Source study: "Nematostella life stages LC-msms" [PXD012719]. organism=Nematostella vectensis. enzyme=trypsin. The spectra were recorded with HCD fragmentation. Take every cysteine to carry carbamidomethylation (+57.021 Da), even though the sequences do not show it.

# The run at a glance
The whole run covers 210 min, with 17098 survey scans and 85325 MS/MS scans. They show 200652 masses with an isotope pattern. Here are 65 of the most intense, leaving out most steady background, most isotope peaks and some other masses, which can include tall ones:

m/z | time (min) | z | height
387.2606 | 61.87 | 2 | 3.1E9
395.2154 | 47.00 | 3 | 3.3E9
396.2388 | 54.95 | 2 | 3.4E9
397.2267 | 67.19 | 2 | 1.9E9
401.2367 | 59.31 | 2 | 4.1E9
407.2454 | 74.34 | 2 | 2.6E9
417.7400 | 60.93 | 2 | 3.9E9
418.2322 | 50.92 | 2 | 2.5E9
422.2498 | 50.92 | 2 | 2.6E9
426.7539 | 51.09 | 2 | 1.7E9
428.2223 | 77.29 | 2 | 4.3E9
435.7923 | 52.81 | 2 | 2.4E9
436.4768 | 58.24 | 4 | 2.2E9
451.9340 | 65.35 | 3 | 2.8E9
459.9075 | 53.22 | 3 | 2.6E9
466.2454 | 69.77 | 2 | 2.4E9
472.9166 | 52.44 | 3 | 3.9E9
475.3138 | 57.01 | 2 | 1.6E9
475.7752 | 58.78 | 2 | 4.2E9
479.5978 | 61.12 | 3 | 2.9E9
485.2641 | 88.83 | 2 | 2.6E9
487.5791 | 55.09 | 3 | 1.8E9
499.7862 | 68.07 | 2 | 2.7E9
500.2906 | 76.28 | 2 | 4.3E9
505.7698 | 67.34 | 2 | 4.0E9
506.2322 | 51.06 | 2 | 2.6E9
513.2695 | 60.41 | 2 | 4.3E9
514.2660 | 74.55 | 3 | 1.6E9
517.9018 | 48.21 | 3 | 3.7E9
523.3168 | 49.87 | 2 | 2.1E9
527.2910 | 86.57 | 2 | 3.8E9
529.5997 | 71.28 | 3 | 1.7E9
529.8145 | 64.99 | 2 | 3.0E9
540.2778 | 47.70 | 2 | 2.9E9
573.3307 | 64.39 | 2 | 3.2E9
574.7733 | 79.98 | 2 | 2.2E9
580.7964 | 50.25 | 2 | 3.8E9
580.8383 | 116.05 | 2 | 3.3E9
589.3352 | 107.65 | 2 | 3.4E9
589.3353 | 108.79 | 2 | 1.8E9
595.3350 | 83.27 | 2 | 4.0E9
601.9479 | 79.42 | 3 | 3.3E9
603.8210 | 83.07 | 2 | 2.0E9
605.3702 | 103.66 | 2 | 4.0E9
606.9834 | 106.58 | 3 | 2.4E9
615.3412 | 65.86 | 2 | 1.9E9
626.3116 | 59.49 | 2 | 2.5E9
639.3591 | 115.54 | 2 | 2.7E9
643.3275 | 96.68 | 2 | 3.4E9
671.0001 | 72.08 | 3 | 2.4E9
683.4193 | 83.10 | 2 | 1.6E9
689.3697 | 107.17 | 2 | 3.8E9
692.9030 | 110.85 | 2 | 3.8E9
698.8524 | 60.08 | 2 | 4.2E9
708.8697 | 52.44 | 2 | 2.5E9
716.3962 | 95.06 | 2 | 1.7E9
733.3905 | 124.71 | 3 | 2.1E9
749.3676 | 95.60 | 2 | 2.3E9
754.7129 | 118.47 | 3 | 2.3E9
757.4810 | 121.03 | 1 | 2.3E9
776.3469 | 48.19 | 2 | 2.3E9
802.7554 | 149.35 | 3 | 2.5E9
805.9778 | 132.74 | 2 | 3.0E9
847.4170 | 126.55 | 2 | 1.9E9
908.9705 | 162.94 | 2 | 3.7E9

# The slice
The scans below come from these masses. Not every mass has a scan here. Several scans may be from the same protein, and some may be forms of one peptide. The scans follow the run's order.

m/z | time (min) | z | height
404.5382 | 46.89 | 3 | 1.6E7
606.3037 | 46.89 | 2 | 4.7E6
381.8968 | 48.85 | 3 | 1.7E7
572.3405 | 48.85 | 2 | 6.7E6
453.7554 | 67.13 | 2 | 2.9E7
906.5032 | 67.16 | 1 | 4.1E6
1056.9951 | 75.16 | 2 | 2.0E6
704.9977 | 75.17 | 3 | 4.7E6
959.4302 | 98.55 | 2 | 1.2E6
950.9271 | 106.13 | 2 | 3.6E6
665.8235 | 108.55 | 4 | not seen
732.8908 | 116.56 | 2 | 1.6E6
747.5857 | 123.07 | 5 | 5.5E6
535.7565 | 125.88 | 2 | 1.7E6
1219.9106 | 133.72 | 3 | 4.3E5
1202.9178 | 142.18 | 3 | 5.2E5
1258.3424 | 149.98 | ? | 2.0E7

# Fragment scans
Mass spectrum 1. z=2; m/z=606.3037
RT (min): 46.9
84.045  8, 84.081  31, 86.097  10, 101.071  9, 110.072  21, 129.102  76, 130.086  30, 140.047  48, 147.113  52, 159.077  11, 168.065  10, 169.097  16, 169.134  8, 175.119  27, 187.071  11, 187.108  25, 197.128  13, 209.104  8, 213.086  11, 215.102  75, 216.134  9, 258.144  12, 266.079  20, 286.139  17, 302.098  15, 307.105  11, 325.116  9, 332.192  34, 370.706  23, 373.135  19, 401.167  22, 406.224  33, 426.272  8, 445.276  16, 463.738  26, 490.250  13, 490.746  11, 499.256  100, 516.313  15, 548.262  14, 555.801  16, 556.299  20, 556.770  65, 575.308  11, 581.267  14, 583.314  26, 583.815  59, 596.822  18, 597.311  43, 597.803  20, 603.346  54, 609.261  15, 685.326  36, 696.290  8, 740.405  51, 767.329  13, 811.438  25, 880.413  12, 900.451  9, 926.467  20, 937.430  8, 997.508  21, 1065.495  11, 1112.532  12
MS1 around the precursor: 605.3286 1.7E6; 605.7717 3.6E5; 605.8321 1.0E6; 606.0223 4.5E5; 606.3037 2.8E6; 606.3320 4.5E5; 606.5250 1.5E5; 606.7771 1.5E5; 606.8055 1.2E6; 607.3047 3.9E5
Suggested sequence: VDADAHSALGQK (prob. 0.99)
Protein: protein disulfide-isomerase (NEMVEDRAFT_v1g239368, A7RMG9)
Matched peaks:
y10++ 499.256
y1-H2O 129.102
b2 215.102
y11++ 556.770
y6 603.346
y1 147.113
y7 740.405
y3 332.192
y8++ 406.224
immonium K-NH3 84.081
y1-NH3 130.086
y9++ 463.738
a2 187.108
y8 811.438
y7++ 370.706
b4 401.167
y10 997.508
immonium H 110.072
y9 926.467
internal-DADA 373.135
b3 286.139
y4 445.276
b6 609.261
y5 516.313
internal-DAD 302.098
y11-NH3++ 548.262
a6 581.267
y10-H2O++ 490.250
b8 767.329
b9 880.413
a3 258.144
y11 1112.532
internal-SA 159.077
b11 1065.495
internal-DA 187.071
y10-NH3++ 490.746
immonium L/I 86.097
immonium Q 101.071
immonium Q-NH3 84.045
internal-AH 209.104
b7 696.290
b10 937.430

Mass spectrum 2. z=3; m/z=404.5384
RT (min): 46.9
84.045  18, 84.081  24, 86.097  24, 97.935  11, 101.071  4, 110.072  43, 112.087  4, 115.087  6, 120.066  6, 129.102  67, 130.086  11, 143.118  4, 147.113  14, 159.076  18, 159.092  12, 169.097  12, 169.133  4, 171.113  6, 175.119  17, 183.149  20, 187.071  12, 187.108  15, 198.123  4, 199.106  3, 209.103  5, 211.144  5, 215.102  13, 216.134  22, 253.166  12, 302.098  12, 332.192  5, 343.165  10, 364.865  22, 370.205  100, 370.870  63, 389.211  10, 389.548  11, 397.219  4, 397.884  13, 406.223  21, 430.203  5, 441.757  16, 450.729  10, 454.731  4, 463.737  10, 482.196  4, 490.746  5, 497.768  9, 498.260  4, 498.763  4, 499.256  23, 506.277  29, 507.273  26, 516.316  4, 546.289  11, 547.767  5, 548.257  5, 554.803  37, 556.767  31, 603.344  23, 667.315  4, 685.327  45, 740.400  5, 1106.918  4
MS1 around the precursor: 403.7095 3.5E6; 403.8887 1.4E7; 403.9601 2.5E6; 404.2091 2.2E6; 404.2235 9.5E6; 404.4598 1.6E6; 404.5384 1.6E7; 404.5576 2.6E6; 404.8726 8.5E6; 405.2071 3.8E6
Same neutral mass as scan 1, in a different charge state and at about the same time. Recurring here: that scan's y3, y5, y6, y7, y8++, y9++, y10++ and y11++.
Suggested sequence: VDADAHSALGQK (prob. 0.99)
Protein: protein disulfide-isomerase (NEMVEDRAFT_v1g239368, A7RMG9)
Matched peaks:
internal-ALGQ 370.205
y1-H2O 129.102
immonium H 110.072
y11++ 556.767
immonium L/I 86.097
immonium K-NH3 84.081
y6 603.344
y10++ 499.256
y8++ 406.223
immonium Q-NH3 84.045
a2 187.108
y1 147.113
b2 215.102
internal-DAD 302.098
y1-NH3 130.086
y9++ 463.737
y10-NH3++ 490.746
y3 332.192
y7 740.400
y11-NH3++ 548.257
y11-H2O++ 547.767
y8-H2O++ 397.219
immonium Q 101.071
y5 516.316
y9-H2O++ 454.731

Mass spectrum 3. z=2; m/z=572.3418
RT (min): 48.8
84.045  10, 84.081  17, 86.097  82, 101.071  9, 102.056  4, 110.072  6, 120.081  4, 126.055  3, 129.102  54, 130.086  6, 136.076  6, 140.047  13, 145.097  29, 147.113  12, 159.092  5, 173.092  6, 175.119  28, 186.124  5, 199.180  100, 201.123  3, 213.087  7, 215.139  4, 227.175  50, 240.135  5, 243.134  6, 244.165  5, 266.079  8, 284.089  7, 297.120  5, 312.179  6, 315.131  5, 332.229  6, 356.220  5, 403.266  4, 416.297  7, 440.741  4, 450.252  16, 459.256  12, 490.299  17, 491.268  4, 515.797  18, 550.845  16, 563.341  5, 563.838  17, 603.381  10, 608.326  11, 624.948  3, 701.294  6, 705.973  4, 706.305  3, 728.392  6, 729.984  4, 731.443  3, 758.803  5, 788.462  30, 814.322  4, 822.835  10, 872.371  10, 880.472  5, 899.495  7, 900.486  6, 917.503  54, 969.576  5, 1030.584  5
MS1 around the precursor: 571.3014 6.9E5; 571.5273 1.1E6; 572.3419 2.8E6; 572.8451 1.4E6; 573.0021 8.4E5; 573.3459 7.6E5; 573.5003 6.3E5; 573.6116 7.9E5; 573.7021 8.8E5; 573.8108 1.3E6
Suggested sequence: LLEGQISAGKK (prob. 0.99)
Protein: protein disulfide-isomerase (NEMVEDRAFT_v1g239368, A7RMG9)
Matched peaks:
a2 199.180
immonium L/I 86.097
y1-H2O 129.102
y9 917.503
b2 227.175
y8 788.462
y10++ 515.797
immonium K-NH3 84.081
y5 490.299
y9-H2O++ 450.252
y1 147.113
y9++ 459.256
y6 603.381
immonium E-H2O 84.045
immonium Q 101.071
y9-H2O 899.495
y1-NH3 130.086
internal-LE 243.134
y9-NH3 900.486
y3 332.229
b3 356.220
y10 1030.584
internal-EGQ-H2O 297.120
internal-GK 186.124
internal-EGQ 315.131
internal-LE-CO 215.139
y4 403.266
immonium E 102.056
y7 731.443
internal-IS 201.123

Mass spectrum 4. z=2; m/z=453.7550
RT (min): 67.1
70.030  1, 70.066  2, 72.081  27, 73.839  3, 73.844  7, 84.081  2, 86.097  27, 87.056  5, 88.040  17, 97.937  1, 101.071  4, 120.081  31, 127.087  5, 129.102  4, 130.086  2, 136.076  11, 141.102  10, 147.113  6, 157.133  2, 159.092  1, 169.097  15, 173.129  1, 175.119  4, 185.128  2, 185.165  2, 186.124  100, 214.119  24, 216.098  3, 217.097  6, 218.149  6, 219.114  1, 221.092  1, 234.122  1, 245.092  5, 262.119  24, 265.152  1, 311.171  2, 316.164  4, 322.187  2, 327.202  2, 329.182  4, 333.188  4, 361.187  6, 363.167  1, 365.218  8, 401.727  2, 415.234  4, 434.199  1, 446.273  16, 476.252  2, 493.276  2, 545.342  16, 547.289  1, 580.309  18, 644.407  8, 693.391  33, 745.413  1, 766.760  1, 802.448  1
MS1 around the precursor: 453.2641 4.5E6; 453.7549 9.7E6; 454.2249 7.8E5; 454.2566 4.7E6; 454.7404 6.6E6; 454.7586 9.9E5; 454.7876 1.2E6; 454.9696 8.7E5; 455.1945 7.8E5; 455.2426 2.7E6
Suggested sequence: NVLSQFAK (prob. 0.99)
Protein: protein disulfide-isomerase (NEMVEDRAFT_v1g239368, A7RMG9)
Matched peaks:
a2 186.124
y6 693.391
immonium F 120.081
immonium L/I 86.097
immonium V 72.081
b2 214.119
y5 580.309
y3 365.218
y2 218.149
y1 147.113
a1 87.056
immonium Q 101.071
internal-LSQ 329.182
y1-H2O 129.102
internal-SQ 216.098
internal-LSQ-H2O 311.171
b3 327.202
y4-NH3 476.252
y4 493.276
y1-NH3 130.086
immonium K-NH3 84.081
internal-SQF 363.167
internal-FA 219.114

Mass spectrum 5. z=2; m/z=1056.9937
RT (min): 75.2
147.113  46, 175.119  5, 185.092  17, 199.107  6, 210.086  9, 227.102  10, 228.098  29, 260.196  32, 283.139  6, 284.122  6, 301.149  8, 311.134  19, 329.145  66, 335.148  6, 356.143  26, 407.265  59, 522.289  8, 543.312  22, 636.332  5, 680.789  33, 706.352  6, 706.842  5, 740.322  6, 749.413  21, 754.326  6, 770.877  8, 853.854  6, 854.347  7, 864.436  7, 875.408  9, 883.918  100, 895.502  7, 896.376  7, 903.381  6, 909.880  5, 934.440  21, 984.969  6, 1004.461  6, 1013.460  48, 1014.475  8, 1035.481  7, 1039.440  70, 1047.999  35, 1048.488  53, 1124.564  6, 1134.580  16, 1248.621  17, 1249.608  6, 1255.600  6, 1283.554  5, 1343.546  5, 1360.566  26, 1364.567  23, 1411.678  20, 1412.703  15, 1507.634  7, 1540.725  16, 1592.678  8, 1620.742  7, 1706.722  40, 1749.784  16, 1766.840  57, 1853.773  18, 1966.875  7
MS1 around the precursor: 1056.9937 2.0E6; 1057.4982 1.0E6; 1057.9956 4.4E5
Suggested sequence: GSTTPEEYNGGRDINDFIK (prob. 0.99)
Protein: protein disulfide-isomerase (NEMVEDRAFT_v1g239368, A7RMG9)
Matched peaks:
y15++ 883.918
b4-H2O 329.145
y3 407.265
y15 1766.840
parent-NH3++ 1048.488
y1 147.113
b16 1706.722
parent-H2O++ 1047.999
y2 260.196
b3-H2O 228.098
internal-PEE 356.143
b13 1364.567
y6 749.413
y16++ 934.440
y12 1411.678
b17 1853.773
y11 1248.621
y10 1134.580
y15-NH3 1749.784
y13 1540.725
internal-PE 227.102
y15-NH3++ 875.408
y13++ 770.877
y4 522.289
b18 1966.875
y7 864.436
internal-TP 199.107
y17++ 984.969
b16++ 853.854
y12++ 706.352
y5 636.332

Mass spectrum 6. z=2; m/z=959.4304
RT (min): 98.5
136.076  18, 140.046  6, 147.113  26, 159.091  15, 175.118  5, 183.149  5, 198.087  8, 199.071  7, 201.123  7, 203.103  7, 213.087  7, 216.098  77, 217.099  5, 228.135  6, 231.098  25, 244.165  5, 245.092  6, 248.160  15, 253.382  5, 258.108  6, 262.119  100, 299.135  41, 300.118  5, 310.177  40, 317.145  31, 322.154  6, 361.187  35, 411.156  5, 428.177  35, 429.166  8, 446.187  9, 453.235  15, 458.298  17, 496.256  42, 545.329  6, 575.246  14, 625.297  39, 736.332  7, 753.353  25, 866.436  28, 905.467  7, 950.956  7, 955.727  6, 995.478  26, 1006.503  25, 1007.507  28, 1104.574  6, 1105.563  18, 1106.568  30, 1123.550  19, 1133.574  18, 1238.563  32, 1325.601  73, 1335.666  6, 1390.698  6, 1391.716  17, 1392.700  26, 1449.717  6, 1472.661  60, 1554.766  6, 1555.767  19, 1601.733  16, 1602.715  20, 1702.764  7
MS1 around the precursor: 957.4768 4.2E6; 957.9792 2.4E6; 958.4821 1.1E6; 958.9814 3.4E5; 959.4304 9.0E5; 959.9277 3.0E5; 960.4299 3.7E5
Suggested sequence: TNTEFSDQELQEWYK (prob. 0.99)
Protein: a variant or close relative of EF-hand domain-containing protein (NEMVEDRAFT_v1g86632, A7RMB5)
Matched peaks:
b2 216.098
y10 1325.601
y11 1472.661
y3 496.256
b3-H2O 299.135
y2 310.177
y4 625.297
b4-H2O 428.177
y9 1238.563
b3 317.145
y6 866.436
y1 147.113
y7 995.478
y5 753.353
internal-TE 231.098
y8 1123.550
immonium Y 136.076
y12 1601.733
immonium W 159.091
b5-H2O 575.246
b4 446.187
b2-H2O 198.087
b4-NH3 429.166
b2-NH3 199.071
internal-TE-CO 203.103
internal-TE-H2O 213.087
y13 1702.764
y5-NH3 736.332
internal-QE 258.108
b3-NH3 300.118
b2 iso1 217.099

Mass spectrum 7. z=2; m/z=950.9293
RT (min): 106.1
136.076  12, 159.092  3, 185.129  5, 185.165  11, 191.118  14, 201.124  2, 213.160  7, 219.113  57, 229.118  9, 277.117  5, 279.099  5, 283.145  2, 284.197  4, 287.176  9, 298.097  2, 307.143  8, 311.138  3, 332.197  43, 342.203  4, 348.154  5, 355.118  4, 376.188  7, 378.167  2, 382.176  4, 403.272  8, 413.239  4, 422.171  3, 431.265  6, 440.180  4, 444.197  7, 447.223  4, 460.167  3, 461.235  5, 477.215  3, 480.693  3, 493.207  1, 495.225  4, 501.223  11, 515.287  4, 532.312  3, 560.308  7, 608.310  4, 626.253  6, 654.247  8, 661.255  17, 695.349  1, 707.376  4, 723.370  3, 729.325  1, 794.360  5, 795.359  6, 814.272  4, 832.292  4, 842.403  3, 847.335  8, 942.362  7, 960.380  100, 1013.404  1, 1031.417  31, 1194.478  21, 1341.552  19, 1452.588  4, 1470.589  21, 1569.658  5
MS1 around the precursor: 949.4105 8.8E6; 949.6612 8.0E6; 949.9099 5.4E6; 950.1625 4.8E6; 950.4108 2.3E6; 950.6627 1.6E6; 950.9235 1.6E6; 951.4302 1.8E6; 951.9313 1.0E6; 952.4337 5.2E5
Suggested sequence: FALVEFYAP[+15.9949]WCGHCK (prob. 0.80); else FALVEFYAPW[+15.9949]CGHCK (prob. 0.05)
Protein: protein disulfide-isomerase (NEMVEDRAFT_v1g239368, A7RMG9)
Matched peaks for the leading candidate:
y7 960.380
b2 219.113
b3 332.197
y8 1031.417
y9 1194.478
y11 1470.589
y10 1341.552
y5 661.255
a2 191.118
immonium Y 136.076
y4 501.223
internal-LV-CO 185.165
internal-VE 229.118
y2 307.143
internal-P[+15.9949]WCGH 654.247
a4 403.272
y6 847.335
internal-LV 213.160
b5 560.308
internal-VEF 376.188
b4 431.265
internal-YAP[+15.9949] 348.154
internal-AL 185.129
y12 1569.658
internal-EF 277.117
internal-EFY 440.180
internal-P[+15.9949]WCGHC 814.272
internal-ALV 284.197
y11-H2O 1452.588
internal-ALVE 413.239
b6 707.376
internal-FYA 382.176
internal-FYAP[+15.9949] 495.225
internal-LVE 342.203
internal-CGH 355.118
internal-FY 311.138
internal-EFY-H2O 422.171
y7++ 480.693
immonium W 159.092
internal-P[+15.9949]WC 460.167
a5 532.312
internal-FY-CO 283.145
internal-HC 298.097
internal-VE-CO 201.124

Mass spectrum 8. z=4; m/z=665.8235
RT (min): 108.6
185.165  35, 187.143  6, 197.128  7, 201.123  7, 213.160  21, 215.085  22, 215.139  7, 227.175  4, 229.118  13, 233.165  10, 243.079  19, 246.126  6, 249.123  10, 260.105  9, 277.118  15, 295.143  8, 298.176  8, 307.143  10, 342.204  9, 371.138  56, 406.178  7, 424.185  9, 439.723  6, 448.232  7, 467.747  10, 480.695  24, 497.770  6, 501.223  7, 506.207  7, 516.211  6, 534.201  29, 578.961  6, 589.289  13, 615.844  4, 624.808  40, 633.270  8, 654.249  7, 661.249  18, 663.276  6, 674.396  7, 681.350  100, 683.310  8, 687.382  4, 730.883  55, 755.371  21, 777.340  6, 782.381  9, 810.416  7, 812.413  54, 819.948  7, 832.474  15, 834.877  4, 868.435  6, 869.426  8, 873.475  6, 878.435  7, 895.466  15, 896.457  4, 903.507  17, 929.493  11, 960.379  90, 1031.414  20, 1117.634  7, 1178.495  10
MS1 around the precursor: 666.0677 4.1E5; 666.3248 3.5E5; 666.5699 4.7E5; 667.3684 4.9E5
Suggested sequence: IVKNPDNNVLVEFFAPW[+15.9949]CGHCK (prob. 0.50); else IVKNPDNNVLVEFFAP[+15.9949]WCGHCK (prob. 0.25); else something else (prob. 0.25)
Protein: protein disulfide-isomerase (NEMVEDRAFT_v1g239368, A7RMG9), if the peptide is right
Matched peaks for the leading candidate:
y7 960.379
a2 185.165
y7++ 480.695
b2 213.160
y8 1031.414
y5 661.249
b8 895.466
y14+++ 589.289
y9 1178.495
y2 307.143
internal-EFF 424.185
internal-LVE 342.204
b8-NH3 878.435
b8++ 448.232
y4 501.223
internal-EFF-H2O 406.178
y10++ 663.276
b8-NH3++ 439.723
y8++ 516.211
y12++ 777.340
b9++ 497.770

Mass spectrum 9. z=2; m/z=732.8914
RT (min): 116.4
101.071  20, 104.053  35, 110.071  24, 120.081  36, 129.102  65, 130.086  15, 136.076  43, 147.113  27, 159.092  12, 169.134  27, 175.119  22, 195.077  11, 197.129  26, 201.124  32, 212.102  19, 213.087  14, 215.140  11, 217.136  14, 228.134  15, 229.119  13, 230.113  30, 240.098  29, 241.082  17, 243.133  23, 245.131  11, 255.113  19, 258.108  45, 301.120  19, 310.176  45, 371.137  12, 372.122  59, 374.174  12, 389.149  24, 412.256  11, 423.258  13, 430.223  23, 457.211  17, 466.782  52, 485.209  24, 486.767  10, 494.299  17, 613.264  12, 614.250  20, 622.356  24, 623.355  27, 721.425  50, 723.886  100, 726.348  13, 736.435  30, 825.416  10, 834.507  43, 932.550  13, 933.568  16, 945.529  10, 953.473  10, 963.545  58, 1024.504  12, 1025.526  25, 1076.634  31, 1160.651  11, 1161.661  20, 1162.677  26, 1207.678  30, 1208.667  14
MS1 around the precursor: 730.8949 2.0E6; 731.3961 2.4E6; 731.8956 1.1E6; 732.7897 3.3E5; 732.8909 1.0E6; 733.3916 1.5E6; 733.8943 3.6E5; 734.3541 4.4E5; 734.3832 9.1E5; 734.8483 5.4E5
Suggested sequence: QEMLEIVQAIYK (prob. 0.99)
Protein: a variant or close relative of EF-hand domain-containing protein (NEMVEDRAFT_v1g86632, A7RMB5)
Matched peaks:
parent-H2O++ 723.886
y1-H2O 129.102
b3-NH3 372.122
y8 963.545
y6 721.425
y2 310.176
b2 258.108
y7 834.507
immonium Y 136.076
immonium M 104.053
y9 1076.634
y10 1207.678
a2 230.113
b2-H2O 240.098
y1 147.113
b3 389.149
b4-NH3 485.209
y5 622.356
internal-LE 243.133
a1 101.071
b5-NH3 614.250
b2-NH3 241.082
y4 494.299
y1-NH3 130.086
internal-VQ 228.134
internal-ML-CO 217.136
y3 423.258
b6-H2O 726.348
internal-EML 374.174
b5-H2O 613.264
b3-H2O 371.137
b9-H2O 1024.504
internal-LE-CO 215.140
internal-IVQA 412.256
internal-ML 245.131
b7-H2O 825.416
b8-H2O 953.473

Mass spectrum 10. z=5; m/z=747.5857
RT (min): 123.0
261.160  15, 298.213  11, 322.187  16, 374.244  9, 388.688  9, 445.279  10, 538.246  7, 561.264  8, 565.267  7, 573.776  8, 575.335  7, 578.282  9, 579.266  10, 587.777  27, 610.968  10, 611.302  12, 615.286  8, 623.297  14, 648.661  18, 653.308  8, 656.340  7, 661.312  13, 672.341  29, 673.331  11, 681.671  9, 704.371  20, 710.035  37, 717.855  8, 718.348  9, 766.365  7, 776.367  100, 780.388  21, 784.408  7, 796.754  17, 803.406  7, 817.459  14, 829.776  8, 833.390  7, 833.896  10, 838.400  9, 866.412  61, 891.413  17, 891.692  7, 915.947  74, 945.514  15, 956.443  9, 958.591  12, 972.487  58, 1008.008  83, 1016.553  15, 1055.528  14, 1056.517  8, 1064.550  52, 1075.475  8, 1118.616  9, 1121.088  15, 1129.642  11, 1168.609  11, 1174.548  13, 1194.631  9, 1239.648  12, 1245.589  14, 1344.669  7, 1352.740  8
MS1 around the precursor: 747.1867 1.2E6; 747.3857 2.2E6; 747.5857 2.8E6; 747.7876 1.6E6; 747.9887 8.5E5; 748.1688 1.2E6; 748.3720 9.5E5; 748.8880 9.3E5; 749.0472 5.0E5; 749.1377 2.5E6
Suggested sequence: AVENFQGDKNAAVFILAIVGDRPTWKDPNNEFR selected as M+2 (prob. 0.90)
Protein: Thioredoxin domain-containing protein 17 (NEMVEDRAFT_v1g165587, A7S2D0)
Matched peaks:
y6 776.367
y17++ 1008.008
y15++ 915.947
y14++ 866.412
y16++ 972.487
y18++ 1064.550
y18+++ 710.035
y17+++ 672.341
b11++ 587.777
y12++ 780.388
y16+++ 648.661
y20+++ 796.754
y2 322.187
internal-FI 261.160
y19++ 1121.088
b12 1245.589
b12++ 623.297
b11 1174.548
y15+++ iso1 611.302
internal-ILA 298.213
internal-FILA 445.279
b11-NH3++ 579.266
y15+++ 610.968
y6++ 388.688
y20++ 1194.631
internal-FIL 374.244
b5 561.264
y21+++ 829.776
y4 565.267

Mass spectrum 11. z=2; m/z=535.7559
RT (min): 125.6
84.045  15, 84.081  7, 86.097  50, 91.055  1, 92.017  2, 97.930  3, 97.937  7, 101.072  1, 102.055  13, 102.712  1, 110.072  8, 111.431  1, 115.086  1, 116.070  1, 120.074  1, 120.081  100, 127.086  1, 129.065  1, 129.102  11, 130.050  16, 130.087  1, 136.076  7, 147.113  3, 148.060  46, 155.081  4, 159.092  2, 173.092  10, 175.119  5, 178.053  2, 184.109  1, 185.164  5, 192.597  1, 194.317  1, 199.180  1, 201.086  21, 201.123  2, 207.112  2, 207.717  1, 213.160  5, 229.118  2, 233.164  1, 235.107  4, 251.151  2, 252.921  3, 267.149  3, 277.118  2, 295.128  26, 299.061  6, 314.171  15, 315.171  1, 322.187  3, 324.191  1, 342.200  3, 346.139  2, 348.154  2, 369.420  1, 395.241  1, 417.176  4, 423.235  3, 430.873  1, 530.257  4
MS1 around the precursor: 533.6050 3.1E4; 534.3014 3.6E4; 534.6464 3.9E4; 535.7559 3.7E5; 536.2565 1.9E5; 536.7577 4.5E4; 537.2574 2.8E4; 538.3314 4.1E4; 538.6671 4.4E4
Suggested sequence: AELVESFFE (prob. 0.80); else something else (prob. 0.20)
Protein: Thioredoxin domain-containing protein 17 (NEMVEDRAFT_v1g165587, A7S2D0), if the peptide is right
Matched peaks:
immonium F 120.081
immonium L/I 86.097
y1 148.060
y2 295.128
b2 201.086
y1-H2O 130.050
b3 314.171
immonium E-H2O 84.045
immonium E 102.055
a2 173.092
internal-LV 213.160
internal-LV-CO 185.164
internal-SF 235.107
internal-ELV 342.200
internal-VE 229.118
y2-H2O 277.118
internal-VE-CO 201.123
internal-SF-CO 207.112
internal-ELV-H2O 324.191

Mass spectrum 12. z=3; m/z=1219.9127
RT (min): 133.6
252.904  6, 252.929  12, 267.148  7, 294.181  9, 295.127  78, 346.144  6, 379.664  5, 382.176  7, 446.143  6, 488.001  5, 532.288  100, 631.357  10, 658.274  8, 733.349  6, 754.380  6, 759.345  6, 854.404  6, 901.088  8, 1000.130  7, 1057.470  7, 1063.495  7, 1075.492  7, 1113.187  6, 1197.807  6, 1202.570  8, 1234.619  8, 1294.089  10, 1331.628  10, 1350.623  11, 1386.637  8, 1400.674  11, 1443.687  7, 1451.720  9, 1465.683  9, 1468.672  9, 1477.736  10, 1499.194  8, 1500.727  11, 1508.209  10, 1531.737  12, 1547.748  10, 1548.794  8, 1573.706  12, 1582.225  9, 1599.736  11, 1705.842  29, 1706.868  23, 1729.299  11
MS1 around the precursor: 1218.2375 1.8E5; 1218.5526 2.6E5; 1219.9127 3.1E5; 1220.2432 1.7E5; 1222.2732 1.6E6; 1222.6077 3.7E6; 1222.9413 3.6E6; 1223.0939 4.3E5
Suggested sequence: SIPTLMEWN[+0.9840]TTKEPLGDEQCQKAELVESFFE (prob. 0.55); else SIPTLMEWNTTKEPLGDEQ[+0.9840]CQKAELVESFFE (prob. 0.10); else SIPTLMEWNTTKEPLGDEQCQ[+0.9840]KAELVESFFE (prob. 0.10); else something else (prob. 0.25)
Protein: Thioredoxin domain-containing protein 17 (NEMVEDRAFT_v1g165587, A7S2D0), if the peptide is right
Matched peaks for the leading candidate:
y2 295.127
y26++ 1573.706
y23++ 1350.623
b26++ 1500.727
y29++ 1729.299
y12-H2O 1468.672
y5 658.274
y25-H2O++ 1499.194
internal-SFF 382.176
y18++ 1063.495
b7-H2O 754.380

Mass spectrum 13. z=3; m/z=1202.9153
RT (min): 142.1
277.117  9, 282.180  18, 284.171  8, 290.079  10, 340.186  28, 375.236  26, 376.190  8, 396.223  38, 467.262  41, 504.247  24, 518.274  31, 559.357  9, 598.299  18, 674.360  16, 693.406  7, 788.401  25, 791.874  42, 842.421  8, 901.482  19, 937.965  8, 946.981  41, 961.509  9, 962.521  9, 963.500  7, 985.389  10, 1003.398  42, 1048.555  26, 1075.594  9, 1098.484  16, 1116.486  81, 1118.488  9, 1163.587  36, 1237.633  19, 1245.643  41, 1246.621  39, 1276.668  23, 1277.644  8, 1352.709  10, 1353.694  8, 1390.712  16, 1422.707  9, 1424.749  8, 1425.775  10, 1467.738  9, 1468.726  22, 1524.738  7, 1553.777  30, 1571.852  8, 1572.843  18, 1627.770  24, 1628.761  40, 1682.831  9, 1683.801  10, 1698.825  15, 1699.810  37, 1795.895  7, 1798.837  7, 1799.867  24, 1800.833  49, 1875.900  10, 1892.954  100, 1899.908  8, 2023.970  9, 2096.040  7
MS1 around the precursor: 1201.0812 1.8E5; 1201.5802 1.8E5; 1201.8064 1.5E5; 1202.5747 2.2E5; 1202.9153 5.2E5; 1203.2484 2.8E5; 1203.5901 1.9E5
Suggested sequence: LGVCEGEEEIPIANAMPLEYNLDFLNGVSFHK selected as M+1 (prob. 0.99)
Protein: CAF17 C-terminal domain-containing protein (NEMVEDRAFT_v1g205704, A7S2C9)
Matched peaks:
y16 1892.954
b10 1116.486
b9 1003.398
y16++ 946.981
y22++ 1245.643
internal-PIANA 467.262
internal-PIAN 396.223
y10 1163.587
y4 518.274
y13 1553.777
internal-EIP 340.186
y9 1048.555
y7 788.401
y11 1276.668
y8 901.482
internal-PIANAM 598.299
internal-PIA 282.180
y6 674.360
b10-H2O 1098.484
y12 1390.712
internal-CE 290.079
b9-H2O 985.389
y16-NH3 1875.900
y14 1682.831
y17 2023.970
y25-NH3++ 1422.707
internal-LDF 376.190
y2 284.171
y16-H2O++ 937.965
y15 1795.895

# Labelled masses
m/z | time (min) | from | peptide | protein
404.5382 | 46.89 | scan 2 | VDADAHSALGQK | protein disulfide-isomerase (A7RMG9)
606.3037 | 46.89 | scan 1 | VDADAHSALGQK | protein disulfide-isomerase (A7RMG9)
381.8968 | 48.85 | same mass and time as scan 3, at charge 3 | LLEGQISAGKK | protein disulfide-isomerase (A7RMG9)
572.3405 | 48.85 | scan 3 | LLEGQISAGKK | protein disulfide-isomerase (A7RMG9)
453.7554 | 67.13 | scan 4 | NVLSQFAK | protein disulfide-isomerase (A7RMG9)
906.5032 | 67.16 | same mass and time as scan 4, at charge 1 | NVLSQFAK | protein disulfide-isomerase (A7RMG9)
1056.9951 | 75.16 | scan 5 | GSTTPEEYNGGRDINDFIK | protein disulfide-isomerase (A7RMG9)
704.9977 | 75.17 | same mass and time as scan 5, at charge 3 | GSTTPEEYNGGRDINDFIK | protein disulfide-isomerase (A7RMG9)
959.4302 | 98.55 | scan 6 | TNTEFSDQELQEWYK | a variant or close relative of EF-hand domain-containing protein (A7RMB5)
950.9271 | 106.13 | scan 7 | FALVEFYAP[+15.9949]WCGHCK (site uncertain) | protein disulfide-isomerase (A7RMG9)
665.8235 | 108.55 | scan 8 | IVKNPDNNVLVEFFAPW[+15.9949]CGHCK (uncertain) | protein disulfide-isomerase (A7RMG9), if the peptide is right
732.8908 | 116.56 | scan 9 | QEMLEIVQAIYK | a variant or close relative of EF-hand domain-containing protein (A7RMB5)
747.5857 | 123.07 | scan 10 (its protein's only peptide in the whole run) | AVENFQGDKNAAVFILAIVGDRPTWKDPNNEFR selected as M+2 | Thioredoxin domain-containing protein 17 (A7S2D0) (rests on one peptide)
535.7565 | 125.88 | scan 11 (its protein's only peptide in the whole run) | AELVESFFE (uncertain) | Thioredoxin domain-containing protein 17 (A7S2D0), if the peptide is right (rests on one peptide)
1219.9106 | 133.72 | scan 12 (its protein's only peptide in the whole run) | SIPTLMEWN[+0.9840]TTKEPLGDEQCQKAELVESFFE (uncertain) | Thioredoxin domain-containing protein 17 (A7S2D0), if the peptide is right (rests on one peptide)
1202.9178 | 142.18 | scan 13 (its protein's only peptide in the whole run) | LGVCEGEEEIPIANAMPLEYNLDFLNGVSFHK selected as M+1 | CAF17 C-terminal domain-containing protein (A7S2C9) (rests on one peptide)
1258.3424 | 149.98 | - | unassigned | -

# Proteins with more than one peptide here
- Scans 1, 2, 3, 4, 5 and 7: 5 peptides of protein disulfide-isomerase (NEMVEDRAFT_v1g239368, A7RMG9). These scans cover residues 41-55, 105-123, 198-209, 330-340 and 348-355 of its 363 residues. Scan 8 may belong here too.
- Scans 6 and 9: 2 peptides of EF-hand domain-containing protein (NEMVEDRAFT_v1g86632, A7RMB5) or of its close relatives.